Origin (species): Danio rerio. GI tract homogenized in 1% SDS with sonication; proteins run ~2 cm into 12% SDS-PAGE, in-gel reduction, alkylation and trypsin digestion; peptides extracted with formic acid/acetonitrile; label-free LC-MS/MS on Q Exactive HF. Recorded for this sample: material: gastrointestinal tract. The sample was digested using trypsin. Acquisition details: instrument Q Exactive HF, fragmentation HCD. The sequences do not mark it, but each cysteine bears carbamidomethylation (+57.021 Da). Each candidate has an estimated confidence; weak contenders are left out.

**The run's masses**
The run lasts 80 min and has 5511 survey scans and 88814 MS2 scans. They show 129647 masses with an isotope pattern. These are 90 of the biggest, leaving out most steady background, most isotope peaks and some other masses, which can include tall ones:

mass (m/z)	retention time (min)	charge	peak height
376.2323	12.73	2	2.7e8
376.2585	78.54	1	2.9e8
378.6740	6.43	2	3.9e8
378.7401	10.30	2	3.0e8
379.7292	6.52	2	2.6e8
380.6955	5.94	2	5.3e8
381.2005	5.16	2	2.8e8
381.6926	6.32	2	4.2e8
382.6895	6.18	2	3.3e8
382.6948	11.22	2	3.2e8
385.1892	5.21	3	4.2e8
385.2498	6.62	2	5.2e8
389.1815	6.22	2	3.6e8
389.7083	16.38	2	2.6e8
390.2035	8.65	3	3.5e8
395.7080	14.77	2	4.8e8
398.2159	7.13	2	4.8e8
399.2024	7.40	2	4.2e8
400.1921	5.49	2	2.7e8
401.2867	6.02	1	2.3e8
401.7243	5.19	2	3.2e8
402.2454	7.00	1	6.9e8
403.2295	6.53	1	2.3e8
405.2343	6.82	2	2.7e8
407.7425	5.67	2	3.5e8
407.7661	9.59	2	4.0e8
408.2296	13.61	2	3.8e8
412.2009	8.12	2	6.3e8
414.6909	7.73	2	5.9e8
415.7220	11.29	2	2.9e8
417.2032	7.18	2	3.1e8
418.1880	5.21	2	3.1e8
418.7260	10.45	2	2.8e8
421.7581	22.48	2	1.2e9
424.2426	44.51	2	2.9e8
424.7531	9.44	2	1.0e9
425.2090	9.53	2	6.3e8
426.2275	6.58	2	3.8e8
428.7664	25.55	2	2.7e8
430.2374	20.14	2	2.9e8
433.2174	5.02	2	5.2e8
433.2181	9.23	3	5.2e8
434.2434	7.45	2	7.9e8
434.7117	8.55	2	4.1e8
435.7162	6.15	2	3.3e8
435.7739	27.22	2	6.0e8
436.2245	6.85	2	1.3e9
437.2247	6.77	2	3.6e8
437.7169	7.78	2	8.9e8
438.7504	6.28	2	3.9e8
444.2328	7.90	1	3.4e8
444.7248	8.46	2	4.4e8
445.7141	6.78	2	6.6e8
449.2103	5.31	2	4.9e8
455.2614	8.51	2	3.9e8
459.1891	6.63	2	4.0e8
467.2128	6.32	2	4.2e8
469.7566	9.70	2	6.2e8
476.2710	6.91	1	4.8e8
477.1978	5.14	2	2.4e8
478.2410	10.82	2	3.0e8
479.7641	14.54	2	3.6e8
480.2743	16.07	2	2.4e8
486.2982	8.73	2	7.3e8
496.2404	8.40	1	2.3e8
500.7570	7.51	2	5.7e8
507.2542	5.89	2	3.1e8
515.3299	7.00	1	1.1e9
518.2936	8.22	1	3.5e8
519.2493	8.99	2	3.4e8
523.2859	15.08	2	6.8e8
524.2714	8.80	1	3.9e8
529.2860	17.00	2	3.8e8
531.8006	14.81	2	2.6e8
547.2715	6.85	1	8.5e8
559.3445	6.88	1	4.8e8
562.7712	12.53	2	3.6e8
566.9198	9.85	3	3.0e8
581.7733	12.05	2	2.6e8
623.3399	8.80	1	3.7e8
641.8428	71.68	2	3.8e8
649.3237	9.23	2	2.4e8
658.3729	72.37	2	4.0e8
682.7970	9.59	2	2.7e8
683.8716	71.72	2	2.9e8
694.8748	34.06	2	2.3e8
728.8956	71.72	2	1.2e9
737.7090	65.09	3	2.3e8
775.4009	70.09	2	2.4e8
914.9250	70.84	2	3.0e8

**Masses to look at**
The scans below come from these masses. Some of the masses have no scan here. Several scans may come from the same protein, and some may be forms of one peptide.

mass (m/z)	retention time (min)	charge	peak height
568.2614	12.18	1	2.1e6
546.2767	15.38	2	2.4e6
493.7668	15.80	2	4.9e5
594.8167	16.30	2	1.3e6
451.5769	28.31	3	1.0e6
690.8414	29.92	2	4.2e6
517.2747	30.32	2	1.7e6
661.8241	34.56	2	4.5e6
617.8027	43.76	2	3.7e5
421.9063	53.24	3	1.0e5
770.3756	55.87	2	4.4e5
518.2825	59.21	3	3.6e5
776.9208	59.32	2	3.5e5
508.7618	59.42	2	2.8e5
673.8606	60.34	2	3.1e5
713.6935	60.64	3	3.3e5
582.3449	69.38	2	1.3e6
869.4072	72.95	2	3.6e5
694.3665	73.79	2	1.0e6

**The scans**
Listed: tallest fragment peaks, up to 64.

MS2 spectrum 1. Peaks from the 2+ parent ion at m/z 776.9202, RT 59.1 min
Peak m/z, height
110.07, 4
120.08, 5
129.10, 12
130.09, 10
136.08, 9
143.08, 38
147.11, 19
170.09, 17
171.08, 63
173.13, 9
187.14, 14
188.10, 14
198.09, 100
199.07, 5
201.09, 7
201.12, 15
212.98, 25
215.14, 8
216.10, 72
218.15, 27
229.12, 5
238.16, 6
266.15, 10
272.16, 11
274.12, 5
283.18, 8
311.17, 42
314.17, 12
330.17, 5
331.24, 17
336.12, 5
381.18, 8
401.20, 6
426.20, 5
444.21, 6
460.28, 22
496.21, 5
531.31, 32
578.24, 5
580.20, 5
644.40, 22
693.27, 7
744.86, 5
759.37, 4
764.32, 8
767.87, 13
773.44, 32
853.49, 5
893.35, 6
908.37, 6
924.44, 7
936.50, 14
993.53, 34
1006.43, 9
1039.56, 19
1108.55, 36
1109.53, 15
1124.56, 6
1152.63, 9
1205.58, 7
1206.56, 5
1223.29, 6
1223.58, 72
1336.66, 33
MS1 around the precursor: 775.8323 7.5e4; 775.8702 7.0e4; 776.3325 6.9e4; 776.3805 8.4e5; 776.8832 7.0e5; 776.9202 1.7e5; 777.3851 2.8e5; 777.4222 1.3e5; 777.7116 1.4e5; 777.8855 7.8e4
Peptide candidates: {"SLAELGENSLHAAIK": 0.85}
Protein: UDP-glucuronosyltransferase (ugt5c3, A3KPS8)
What each peak is:
147.11,y1
331.24,y3
853.49,y8
1039.56,y10
1152.63,y11
201.12,b2
272.16,b3
401.20,b4
129.10,y1-H2O
130.09,y1-NH3
1205.58,b12-NH3
173.13,a2
110.07,H immonium

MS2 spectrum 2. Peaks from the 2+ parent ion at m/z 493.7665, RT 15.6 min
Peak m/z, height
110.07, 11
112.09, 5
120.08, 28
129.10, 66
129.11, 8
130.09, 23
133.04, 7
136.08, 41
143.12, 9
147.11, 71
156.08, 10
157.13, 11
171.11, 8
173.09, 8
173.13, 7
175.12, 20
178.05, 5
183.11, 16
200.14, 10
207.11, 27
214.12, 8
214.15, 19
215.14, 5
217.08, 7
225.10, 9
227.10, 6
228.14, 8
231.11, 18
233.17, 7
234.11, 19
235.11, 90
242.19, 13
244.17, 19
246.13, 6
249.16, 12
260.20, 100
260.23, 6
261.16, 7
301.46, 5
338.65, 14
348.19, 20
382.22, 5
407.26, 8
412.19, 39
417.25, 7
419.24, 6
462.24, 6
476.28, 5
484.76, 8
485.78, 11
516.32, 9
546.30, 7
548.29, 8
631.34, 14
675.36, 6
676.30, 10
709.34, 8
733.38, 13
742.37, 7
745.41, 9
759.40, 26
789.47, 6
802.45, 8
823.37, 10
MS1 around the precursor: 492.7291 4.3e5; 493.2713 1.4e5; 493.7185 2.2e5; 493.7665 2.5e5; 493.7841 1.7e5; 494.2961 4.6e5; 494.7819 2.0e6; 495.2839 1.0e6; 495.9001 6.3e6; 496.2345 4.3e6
Peptide candidates: {"QVQDVIER": 0.80}
Protein: ADAM metallopeptidase domain 17a (adam17a, A0A2R8Q3V6), if the peptide is right
What each peak is:
175.12,y1
417.25,y3
516.32,y4
631.34,y5
759.40,y6
228.14,b2
742.37,y6-NH3
200.14,a2
484.76,parent-H2O++
112.09,R-NH3 immonium
129.11,R immonium

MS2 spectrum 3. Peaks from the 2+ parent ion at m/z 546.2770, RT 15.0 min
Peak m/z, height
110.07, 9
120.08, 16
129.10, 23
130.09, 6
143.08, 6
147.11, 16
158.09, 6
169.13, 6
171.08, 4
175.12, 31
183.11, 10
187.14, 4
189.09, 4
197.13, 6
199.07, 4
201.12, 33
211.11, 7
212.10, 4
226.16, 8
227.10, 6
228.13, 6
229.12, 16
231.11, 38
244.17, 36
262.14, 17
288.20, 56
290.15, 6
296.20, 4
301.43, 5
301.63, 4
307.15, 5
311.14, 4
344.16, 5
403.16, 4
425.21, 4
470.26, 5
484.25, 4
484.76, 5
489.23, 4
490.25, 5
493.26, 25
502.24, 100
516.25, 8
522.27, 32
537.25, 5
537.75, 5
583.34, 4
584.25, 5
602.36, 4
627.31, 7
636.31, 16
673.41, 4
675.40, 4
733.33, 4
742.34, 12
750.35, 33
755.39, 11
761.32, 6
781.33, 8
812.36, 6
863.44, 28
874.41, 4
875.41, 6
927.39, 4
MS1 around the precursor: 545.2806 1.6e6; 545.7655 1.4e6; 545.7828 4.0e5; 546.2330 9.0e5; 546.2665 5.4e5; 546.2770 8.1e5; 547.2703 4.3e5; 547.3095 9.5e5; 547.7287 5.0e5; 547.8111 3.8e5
Peptide candidates: {"EVINNPSYR": 0.99}
Protein: UDP-glucuronosyltransferase (ugt5c3, A3KPS8)
What each peak is:
175.12,y1
425.21,y3
522.27,y4
636.31,y5
750.35,y6
863.44,y7
229.12,b2
158.09,y1-NH3
733.33,y6-NH3
211.11,b2-H2O
201.12,a2

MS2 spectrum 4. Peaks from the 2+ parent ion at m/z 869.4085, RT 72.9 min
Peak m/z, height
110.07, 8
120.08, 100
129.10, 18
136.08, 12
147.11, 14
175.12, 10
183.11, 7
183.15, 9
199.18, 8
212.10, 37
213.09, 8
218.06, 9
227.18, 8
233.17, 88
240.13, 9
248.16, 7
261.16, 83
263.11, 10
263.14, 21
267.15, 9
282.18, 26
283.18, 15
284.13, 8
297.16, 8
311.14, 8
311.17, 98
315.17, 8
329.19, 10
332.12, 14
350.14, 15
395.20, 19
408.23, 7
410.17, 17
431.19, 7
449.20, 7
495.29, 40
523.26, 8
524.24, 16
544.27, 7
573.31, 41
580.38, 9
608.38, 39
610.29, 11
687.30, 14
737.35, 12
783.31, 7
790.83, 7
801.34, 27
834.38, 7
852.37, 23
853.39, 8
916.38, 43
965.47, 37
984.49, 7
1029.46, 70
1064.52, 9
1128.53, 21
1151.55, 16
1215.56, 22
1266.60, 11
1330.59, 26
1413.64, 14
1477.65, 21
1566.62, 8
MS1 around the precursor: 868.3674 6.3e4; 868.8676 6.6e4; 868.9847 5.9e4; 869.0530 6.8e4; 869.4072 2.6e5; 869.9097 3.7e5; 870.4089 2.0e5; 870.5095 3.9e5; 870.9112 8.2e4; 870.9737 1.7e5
Peptide candidates: {"LFFDSVIDNYEM[Oxidation]TK": 0.99}
Protein: UDP-glucuronosyltransferase (ugt5c3, A3KPS8)
What each peak is:
147.11,y1
248.16,y2
395.20,y3
524.24,y4
687.30,y5
801.34,y6
916.38,y7
1029.46,y8
1128.53,y9
1215.56,y10
1330.59,y11
1477.65,y12
261.16,b2
408.23,b3
523.26,b4
610.29,b5
129.10,y1-H2O
737.35,y6-CH4SO
965.47,y8-CH4SO
233.17,a2
263.11,internal FD
332.12,internal FDS-H2O
350.14,internal FDS
410.17,internal FFD
449.20,internal FDSV
120.08,F immonium
136.08,Y immonium

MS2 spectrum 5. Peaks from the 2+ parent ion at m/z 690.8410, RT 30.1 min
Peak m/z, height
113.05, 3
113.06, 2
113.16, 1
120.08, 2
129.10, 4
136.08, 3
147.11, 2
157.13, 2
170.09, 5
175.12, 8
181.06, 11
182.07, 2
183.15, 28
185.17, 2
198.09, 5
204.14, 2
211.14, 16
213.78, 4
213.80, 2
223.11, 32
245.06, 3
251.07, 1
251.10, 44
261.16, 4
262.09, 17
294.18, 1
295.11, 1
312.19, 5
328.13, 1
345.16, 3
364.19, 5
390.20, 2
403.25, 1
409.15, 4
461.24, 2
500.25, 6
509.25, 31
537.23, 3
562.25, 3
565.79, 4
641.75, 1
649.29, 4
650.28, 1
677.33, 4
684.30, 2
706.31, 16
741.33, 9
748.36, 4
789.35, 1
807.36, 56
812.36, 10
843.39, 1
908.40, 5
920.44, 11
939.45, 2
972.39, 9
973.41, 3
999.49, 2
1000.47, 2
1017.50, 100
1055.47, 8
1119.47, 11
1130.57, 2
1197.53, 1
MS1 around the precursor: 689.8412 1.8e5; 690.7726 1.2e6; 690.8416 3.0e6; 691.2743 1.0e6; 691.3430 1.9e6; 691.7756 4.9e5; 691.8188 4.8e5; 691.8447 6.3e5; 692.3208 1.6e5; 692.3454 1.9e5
Peptide candidates: {"SYIPITGSGNTDR": 0.99}
Protein: UDP-glucuronosyltransferase (ugt5c3, A3KPS8)
What each peak is:
175.12,y1
562.25,y5
649.29,y6
706.31,y7
807.36,y8
920.44,y9
1017.50,y10
509.25,y10++
1130.57,y11
565.79,y11++
251.10,b2
364.19,b3
461.24,b4
789.35,y8-H2O
999.49,y10-H2O
1000.47,y10-NH3
500.25,y10-H2O++
223.11,a2
183.15,internal IP-CO
211.14,internal IP
294.18,internal PIT-H2O
312.19,internal PIT
136.08,Y immonium

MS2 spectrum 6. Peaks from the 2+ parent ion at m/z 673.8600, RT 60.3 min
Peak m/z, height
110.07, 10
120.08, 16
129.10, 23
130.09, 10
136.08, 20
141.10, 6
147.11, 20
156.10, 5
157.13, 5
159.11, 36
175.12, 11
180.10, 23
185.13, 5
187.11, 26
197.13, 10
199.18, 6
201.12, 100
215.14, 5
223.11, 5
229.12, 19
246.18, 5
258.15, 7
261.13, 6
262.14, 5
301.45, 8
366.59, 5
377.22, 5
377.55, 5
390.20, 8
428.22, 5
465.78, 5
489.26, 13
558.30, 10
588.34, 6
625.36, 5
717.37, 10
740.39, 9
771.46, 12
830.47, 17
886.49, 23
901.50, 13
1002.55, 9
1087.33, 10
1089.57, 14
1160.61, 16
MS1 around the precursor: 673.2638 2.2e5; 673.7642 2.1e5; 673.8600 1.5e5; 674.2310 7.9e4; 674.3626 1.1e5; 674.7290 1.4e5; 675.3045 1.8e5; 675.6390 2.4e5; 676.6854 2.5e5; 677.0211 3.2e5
Peptide candidates: {"SVASTALEVVQDK": 0.99}
Protein: Phospholipase A-2-activating protein (plaa, Q7SXM2)
What each peak is:
147.11,y1
262.14,y2
390.20,y3
489.26,y4
588.34,y5
717.37,y6
830.47,y7
901.50,y8
1002.55,y9
1089.57,y10
1160.61,y11
187.11,b2
258.15,b3
129.10,y1-H2O
130.09,y1-NH3
428.22,b5-H2O
159.11,a2

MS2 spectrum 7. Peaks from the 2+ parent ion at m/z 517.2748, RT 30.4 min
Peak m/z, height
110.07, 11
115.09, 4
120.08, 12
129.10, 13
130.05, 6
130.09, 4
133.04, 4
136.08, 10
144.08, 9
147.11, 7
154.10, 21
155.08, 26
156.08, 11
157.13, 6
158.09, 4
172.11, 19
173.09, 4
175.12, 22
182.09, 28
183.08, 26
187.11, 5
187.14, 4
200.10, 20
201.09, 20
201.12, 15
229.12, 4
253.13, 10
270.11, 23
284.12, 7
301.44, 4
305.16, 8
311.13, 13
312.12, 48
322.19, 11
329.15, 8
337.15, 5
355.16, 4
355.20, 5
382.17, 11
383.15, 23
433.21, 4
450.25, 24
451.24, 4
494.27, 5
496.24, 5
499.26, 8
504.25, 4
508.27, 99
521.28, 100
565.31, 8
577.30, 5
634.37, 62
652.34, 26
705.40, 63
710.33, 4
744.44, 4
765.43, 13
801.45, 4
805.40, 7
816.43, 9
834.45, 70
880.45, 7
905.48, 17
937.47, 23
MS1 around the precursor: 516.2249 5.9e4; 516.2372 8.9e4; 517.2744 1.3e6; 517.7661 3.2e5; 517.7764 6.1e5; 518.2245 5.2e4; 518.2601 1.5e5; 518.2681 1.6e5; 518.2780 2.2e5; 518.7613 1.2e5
Peptide candidates: {"QAEALAQFR": 0.99}
Protein: SEC14-like lipid-binding 8 (sec14l8, A2BIR0)
What each peak is:
175.12,y1
322.19,y2
450.25,y3
521.28,y4
634.37,y5
705.40,y6
834.45,y7
905.48,y8
200.10,b2
329.15,b3
158.09,y1-NH3
305.16,y2-NH3
433.21,y3-NH3
504.25,y4-NH3
816.43,y7-H2O
182.09,b2-H2O
183.08,b2-NH3
311.13,b3-H2O
312.12,b3-NH3
382.17,b4-H2O
383.15,b4-NH3
496.24,b5-NH3
172.11,a2
508.27,parent-H2O++
173.09,internal AE-CO
201.09,internal AE
120.08,F immonium

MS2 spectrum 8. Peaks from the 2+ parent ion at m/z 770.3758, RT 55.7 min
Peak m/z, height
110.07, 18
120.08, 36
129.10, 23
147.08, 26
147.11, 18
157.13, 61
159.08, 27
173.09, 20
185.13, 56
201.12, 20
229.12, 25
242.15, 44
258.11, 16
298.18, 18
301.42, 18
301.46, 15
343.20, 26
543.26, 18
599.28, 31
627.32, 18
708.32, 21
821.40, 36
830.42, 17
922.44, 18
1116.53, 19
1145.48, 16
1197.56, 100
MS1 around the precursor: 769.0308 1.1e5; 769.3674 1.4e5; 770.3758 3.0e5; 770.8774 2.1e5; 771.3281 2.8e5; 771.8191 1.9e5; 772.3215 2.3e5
Peptide candidates: none found

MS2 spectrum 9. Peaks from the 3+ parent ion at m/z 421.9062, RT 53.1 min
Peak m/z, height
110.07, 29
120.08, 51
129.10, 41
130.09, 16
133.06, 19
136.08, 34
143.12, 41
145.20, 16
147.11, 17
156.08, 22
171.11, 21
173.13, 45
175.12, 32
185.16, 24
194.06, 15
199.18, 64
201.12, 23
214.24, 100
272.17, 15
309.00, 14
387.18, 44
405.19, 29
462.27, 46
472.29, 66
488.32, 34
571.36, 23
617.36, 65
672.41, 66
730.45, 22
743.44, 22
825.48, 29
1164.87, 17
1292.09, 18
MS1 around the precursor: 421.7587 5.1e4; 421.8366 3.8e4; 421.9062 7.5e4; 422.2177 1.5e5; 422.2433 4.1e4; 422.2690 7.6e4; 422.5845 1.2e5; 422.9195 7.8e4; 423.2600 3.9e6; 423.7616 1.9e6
Peptide candidates: none found

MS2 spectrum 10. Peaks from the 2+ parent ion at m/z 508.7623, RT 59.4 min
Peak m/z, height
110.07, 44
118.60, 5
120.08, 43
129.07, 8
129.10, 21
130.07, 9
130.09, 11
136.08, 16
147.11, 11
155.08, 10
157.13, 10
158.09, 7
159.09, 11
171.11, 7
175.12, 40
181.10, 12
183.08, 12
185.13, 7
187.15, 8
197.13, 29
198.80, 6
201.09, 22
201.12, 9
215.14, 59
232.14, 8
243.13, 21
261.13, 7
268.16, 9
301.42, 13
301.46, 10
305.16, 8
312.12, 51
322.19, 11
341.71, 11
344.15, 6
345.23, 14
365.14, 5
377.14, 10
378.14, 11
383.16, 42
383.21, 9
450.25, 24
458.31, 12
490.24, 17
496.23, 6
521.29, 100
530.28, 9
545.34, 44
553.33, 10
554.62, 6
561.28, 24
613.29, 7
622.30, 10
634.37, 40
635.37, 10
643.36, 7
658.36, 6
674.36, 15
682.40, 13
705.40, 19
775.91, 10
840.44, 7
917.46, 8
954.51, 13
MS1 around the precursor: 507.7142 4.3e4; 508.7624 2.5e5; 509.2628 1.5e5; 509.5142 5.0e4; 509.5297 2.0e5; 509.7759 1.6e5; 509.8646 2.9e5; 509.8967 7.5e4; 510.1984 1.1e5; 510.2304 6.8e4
Compared with scan 7, the neutral mass is about 17.03 Da lighter. Shared peaks include that scan's y1, y2, y3, y4, y5 and y6. Moved by the same mass: scan 7's b2 to 183.08, b3 to 312.12.
Peptide candidates: {"[Gln->pyro-Glu]-QAEALAQFR": 0.99}
Protein: SEC14-like lipid-binding 8 (sec14l8, A2BIR0)
What each peak is:
175.12,y1
322.19,y2
450.25,y3
521.29,y4
634.37,y5
705.40,y6
183.08,b2
312.12,b3
383.16,b4
496.23,b5
158.09,y1-NH3
305.16,y2-NH3
365.14,b4-H2O
155.08,a2
120.08,F immonium

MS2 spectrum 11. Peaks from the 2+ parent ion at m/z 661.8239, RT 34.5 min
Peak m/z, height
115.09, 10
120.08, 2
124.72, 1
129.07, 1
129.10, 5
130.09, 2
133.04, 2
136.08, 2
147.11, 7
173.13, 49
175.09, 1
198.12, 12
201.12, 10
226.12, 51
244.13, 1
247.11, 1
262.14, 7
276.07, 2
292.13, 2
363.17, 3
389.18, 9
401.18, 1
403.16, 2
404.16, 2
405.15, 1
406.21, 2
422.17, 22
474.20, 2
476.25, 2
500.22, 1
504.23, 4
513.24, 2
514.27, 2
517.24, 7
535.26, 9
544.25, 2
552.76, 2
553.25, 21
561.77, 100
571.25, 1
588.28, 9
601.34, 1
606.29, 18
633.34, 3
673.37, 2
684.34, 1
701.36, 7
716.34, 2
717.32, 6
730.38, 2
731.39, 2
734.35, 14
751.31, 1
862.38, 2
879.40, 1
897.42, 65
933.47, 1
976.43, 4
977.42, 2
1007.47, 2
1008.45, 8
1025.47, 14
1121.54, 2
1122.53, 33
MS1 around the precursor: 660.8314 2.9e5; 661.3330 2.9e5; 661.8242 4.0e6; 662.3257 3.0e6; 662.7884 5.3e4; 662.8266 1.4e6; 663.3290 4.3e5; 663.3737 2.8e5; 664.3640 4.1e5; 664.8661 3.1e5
Peptide candidates: {"SLPQYQAICDK": 0.99}
Protein: UDP-glucuronosyltransferase (ugt5c3, A3KPS8)
What each peak is:
147.11,y1
262.14,y2
422.17,y3
535.26,y4
606.29,y5
734.35,y6
897.42,y7
1025.47,y8
513.24,y8++
1122.53,y9
561.77,y9++
201.12,b2
129.10,y1-H2O
130.09,y1-NH3
244.13,y2-H2O
404.16,y3-H2O
405.15,y3-NH3
517.24,y4-H2O
588.28,y5-H2O
716.34,y6-H2O
717.32,y6-NH3
879.40,y7-H2O
1007.47,y8-H2O
1008.45,y8-NH3
504.23,y8-H2O++
552.76,y9-H2O++
553.25,y9-NH3++
173.13,a2
198.12,internal PQ-CO
226.12,internal PQ
276.07,internal CD
292.13,internal QY
363.17,internal YQA
389.18,internal PQY
476.25,internal YQAI
701.36,internal PQYQAI
133.04,C(cam) immonium
136.08,Y immonium

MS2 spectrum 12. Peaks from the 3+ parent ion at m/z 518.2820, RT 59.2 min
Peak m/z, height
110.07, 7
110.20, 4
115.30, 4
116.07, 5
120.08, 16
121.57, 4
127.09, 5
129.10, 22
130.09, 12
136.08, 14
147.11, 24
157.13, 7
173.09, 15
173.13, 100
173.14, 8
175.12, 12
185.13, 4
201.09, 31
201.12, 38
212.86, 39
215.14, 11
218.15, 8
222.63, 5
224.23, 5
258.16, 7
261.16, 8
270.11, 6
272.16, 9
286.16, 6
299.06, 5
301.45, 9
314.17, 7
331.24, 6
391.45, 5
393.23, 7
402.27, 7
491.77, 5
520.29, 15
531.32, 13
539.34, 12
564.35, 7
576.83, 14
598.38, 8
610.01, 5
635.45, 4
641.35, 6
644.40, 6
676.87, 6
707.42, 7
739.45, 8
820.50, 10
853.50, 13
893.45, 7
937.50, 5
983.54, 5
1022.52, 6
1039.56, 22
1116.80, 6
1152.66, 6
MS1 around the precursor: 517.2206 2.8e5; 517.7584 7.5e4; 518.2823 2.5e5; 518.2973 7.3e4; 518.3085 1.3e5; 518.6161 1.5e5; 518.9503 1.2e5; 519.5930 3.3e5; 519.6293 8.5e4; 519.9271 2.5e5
Same neutral mass as scan 1, in a different charge state and at about the same time. Shared peaks include that scan's b2, b3, y1, y3, y8 and y10.
Peptide candidates: {"SLAELGENSLHAAIK": 0.99}
Protein: UDP-glucuronosyltransferase (ugt5c3, A3KPS8)
What each peak is:
147.11,y1
331.24,y3
402.27,y4
539.34,y5
739.45,y7
853.50,y8
491.77,y9++
1039.56,y10
520.29,y10++
1152.66,y11
576.83,y11++
641.35,y12++
676.87,y13++
201.12,b2
272.16,b3
129.10,y1-H2O
130.09,y1-NH3
1022.52,y10-NH3
173.13,a2
157.13,internal LA-CO
173.09,internal AE-CO
185.13,internal LA
201.09,internal AE
314.17,internal LAE
393.23,internal LHAA
110.07,H immonium

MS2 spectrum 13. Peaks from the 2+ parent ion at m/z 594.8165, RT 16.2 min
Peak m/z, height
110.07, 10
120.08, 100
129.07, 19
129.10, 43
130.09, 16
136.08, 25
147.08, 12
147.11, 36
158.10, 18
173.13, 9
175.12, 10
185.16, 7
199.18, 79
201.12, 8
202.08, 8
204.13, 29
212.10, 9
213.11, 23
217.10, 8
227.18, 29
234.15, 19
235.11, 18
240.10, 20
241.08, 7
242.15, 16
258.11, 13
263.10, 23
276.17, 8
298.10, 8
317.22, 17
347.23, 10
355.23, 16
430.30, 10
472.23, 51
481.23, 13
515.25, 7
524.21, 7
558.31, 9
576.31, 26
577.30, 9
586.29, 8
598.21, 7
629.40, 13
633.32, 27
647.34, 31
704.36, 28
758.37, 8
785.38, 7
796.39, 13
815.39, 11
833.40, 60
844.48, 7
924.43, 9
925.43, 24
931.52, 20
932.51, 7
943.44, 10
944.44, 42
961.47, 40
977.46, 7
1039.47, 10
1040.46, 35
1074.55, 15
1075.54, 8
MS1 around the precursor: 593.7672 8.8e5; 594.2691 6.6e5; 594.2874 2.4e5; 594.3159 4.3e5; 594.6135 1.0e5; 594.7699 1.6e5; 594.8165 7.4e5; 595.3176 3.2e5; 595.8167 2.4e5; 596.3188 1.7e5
Peptide candidates: {"EQSNTAQILGK": 0.99}
Protein: Phospholipase A-2-activating protein (plaa, Q7SXM2)
What each peak is:
147.11,y1
204.13,y2
317.22,y3
430.30,y4
629.40,y6
844.48,y8
931.52,y9
258.11,b2
129.10,y1-H2O
130.09,y1-NH3
240.10,b2-H2O
241.08,b2-NH3

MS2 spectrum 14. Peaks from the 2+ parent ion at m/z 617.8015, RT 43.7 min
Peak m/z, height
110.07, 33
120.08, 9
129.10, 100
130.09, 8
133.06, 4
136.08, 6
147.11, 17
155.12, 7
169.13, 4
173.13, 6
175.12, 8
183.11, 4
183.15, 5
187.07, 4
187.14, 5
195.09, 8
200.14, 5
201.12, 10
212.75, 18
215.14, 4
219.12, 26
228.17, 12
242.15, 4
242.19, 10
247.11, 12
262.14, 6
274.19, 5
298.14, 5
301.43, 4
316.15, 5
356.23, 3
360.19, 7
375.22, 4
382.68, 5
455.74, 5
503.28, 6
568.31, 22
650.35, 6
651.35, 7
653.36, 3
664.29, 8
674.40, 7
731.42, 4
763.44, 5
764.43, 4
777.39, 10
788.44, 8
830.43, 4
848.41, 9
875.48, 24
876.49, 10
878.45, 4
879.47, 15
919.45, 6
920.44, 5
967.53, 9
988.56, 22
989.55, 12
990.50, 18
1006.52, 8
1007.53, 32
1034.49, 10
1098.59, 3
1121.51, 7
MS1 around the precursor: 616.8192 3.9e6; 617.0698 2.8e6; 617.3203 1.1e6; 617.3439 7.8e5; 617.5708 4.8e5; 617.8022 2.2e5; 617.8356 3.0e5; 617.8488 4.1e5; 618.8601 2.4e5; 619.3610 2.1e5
Peptide candidates: {"LSDAALDCLEK": 0.99}
Protein: Phospholipase A-2-activating protein (plaa, Q7SXM2)
What each peak is:
147.11,y1
664.29,y5
777.39,y6
848.41,y7
919.45,y8
1034.49,y9
1121.51,y10
201.12,b2
316.15,b3
129.10,y1-H2O
130.09,y1-NH3
183.11,b2-H2O
298.14,b3-H2O
173.13,a2
Looks chimeric with: VKQDLFGALDK (2+), giving b2 228.17, y2 262.14, b3 356.23, y3 375.22, y5 503.28, y6 650.35, y7 763.44, y9 1006.52

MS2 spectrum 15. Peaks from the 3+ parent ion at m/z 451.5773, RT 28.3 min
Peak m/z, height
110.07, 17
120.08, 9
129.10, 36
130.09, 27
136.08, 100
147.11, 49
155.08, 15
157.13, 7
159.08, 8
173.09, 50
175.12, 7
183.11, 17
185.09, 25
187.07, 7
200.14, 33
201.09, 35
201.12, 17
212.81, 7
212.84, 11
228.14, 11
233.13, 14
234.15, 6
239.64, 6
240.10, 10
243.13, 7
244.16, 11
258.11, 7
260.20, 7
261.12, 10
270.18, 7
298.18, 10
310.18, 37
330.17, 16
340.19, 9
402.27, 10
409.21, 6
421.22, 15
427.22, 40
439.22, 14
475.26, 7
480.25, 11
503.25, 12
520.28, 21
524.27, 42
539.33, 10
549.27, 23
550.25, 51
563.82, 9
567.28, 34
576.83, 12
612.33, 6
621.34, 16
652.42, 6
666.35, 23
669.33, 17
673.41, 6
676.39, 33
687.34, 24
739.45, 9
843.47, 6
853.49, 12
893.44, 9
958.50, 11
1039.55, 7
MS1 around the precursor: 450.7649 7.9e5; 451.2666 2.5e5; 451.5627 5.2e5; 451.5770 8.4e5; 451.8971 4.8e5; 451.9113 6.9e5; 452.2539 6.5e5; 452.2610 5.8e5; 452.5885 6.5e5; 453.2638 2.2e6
Compared with scan 12, this peptide measures about 200.11 Da lighter. Recurring here: that scan's y1, y4, y5, y7, y8, y10, y10++ and y11++.
Peptide candidates: {"AELGENSLHAAIK": 0.99}
Protein: UDP-glucuronosyltransferase (ugt5c3, A3KPS8)
What each peak is:
147.11,y1
260.20,y2
402.27,y4
539.33,y5
652.42,y6
739.45,y7
853.49,y8
1039.55,y10
520.28,y10++
576.83,y11++
201.09,b2
129.10,y1-H2O
130.09,y1-NH3
173.09,a2
110.07,H immonium

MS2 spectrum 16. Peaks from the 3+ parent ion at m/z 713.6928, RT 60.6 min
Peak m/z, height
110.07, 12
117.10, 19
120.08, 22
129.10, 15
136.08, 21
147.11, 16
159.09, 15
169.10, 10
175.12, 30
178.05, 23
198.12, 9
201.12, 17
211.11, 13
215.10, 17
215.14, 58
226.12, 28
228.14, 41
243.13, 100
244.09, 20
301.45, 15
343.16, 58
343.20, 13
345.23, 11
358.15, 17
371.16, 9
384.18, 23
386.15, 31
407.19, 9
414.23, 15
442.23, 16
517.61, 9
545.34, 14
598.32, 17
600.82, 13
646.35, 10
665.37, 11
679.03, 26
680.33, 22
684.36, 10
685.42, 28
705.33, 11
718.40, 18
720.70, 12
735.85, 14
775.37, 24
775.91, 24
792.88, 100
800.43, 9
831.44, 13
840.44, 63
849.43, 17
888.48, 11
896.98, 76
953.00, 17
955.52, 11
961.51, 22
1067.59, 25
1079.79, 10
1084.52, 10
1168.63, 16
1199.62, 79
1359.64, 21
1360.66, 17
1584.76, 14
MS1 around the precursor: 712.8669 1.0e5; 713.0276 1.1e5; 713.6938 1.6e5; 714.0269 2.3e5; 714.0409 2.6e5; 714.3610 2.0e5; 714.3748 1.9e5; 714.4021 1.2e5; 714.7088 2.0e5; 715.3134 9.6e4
Peptide candidates: {"VQDVLPQCPSQSDHFLLR": 0.99}
Protein: SEC14-like lipid-binding 8 (sec14l8, A2BIR0)
What each peak is:
175.12,y1
685.42,y5
1199.62,y10
1359.64,y11
680.33,y11++
1584.76,y13
792.88,y13++
849.43,y14++
228.14,b2
343.16,b3
442.23,b4
735.85,y12-NH3++
211.11,b2-NH3
414.23,a4
386.15,internal PQC
110.07,H immonium
120.08,F immonium

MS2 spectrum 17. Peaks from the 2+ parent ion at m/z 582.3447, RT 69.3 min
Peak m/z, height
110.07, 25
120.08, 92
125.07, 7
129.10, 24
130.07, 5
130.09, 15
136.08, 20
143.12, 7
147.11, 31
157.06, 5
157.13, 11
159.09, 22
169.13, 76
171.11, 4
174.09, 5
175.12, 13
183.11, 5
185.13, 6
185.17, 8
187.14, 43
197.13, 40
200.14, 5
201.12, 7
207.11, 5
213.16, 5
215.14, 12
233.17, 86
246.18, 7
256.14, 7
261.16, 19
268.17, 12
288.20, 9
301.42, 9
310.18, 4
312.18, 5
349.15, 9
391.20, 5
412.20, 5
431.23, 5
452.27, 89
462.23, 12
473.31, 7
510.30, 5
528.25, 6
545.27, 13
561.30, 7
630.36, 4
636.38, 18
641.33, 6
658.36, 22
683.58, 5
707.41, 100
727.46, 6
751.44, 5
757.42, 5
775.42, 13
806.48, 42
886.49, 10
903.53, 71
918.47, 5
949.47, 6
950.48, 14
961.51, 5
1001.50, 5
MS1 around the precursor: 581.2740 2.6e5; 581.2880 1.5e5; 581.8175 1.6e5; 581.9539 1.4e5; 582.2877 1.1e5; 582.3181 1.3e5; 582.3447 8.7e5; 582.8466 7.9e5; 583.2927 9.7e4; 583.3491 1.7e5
Peptide candidates: {"LFPVAYNLVK": 0.99}
Protein: SEC14-like lipid-binding 8 (sec14l8, A2BIR0)
What each peak is:
147.11,y1
246.18,y2
473.31,y4
636.38,y5
707.41,y6
806.48,y7
903.53,y8
452.27,y8++
261.16,b2
129.10,y1-H2O
130.09,y1-NH3
310.18,y5-NH3++
233.17,a2
143.12,internal VA-CO
169.13,internal PV-CO
171.11,internal VA
185.17,internal LV-CO
197.13,internal PV
213.16,internal LV
268.17,internal PVA
349.15,internal AYN
391.20,internal YNL
431.23,internal PVAY
462.23,internal AYNL
545.27,internal PVAYN
658.36,internal PVAYNL
120.08,F immonium
136.08,Y immonium

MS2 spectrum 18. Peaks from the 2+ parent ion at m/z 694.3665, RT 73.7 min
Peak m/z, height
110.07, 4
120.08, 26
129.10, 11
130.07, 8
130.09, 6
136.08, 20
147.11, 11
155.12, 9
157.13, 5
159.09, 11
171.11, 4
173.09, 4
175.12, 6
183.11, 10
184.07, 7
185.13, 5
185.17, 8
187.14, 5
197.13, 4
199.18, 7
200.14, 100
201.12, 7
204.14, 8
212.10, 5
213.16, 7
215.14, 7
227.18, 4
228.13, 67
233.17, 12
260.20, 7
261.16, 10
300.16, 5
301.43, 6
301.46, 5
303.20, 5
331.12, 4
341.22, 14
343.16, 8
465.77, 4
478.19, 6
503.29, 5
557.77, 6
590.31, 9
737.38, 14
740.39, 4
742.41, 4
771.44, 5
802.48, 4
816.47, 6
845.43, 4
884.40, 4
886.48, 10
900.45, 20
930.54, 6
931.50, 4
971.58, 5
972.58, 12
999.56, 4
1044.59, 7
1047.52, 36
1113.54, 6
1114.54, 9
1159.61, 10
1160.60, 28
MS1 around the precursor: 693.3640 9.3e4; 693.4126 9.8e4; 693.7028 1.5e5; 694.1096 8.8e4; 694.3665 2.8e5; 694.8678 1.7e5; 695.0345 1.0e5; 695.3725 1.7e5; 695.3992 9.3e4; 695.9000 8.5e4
Peptide candidates: {"NIIFYFTNDIK": 0.99}
Protein: UDP-glucuronosyltransferase (ugt5c3, A3KPS8)
What each peak is:
147.11,y1
260.20,y2
590.31,y5
737.38,y6
900.45,y7
1047.52,y8
1160.60,y9
228.13,b2
341.22,b3
129.10,y1-H2O
130.09,y1-NH3
200.14,a2
199.18,internal II-CO
227.18,internal II
233.17,internal IF-CO
261.16,internal IF
331.12,internal TND
343.16,internal NDI
478.19,internal FTND
120.08,F immonium
136.08,Y immonium

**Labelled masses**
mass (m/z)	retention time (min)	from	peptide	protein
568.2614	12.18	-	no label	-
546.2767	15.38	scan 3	EVINNPSYR	ugt5c3
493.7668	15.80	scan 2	QVQDVIER (uncertain)	adam17a, if the peptide is right
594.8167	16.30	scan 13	EQSNTAQILGK	plaa
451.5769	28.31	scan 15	AELGENSLHAAIK	ugt5c3
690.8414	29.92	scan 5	SYIPITGSGNTDR	ugt5c3
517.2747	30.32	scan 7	QAEALAQFR	sec14l8
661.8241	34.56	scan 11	SLPQYQAICDK	ugt5c3
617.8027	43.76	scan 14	LSDAALDCLEK	plaa
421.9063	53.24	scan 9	no label	-
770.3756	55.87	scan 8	no label	-
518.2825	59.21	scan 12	SLAELGENSLHAAIK	ugt5c3
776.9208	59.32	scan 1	SLAELGENSLHAAIK	ugt5c3
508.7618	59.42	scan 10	[Gln->pyro-Glu]-QAEALAQFR	sec14l8
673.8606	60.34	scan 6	SVASTALEVVQDK	plaa
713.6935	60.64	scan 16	VQDVLPQCPSQSDHFLLR	sec14l8
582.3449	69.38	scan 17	LFPVAYNLVK	sec14l8
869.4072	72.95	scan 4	LFFDSVIDNYEM[Oxidation]TK	ugt5c3
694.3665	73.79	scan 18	NIIFYFTNDIK	ugt5c3

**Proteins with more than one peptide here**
- Scans 1, 3, 4, 5, 11, 12, 15 and 18: 7 peptides of UDP-glucuronosyltransferase (ugt5c3, A3KPS8). These scans cover residues 114-127, 196-208, 217-227, 232-242 and 420-443 of its 531 residues.
- Scans 6, 13 and 14: 3 peptides of Phospholipase A-2-activating protein (plaa, Q7SXM2). These scans cover residues 544-554, 568-578 and 729-741 of its 798 residues.
- Scans 7, 10, 16 and 17: 3 peptides of SEC14-like lipid-binding 8 (sec14l8, A2BIR0). These scans cover residues 12-20, 23-40 and 198-207 of its 395 residues.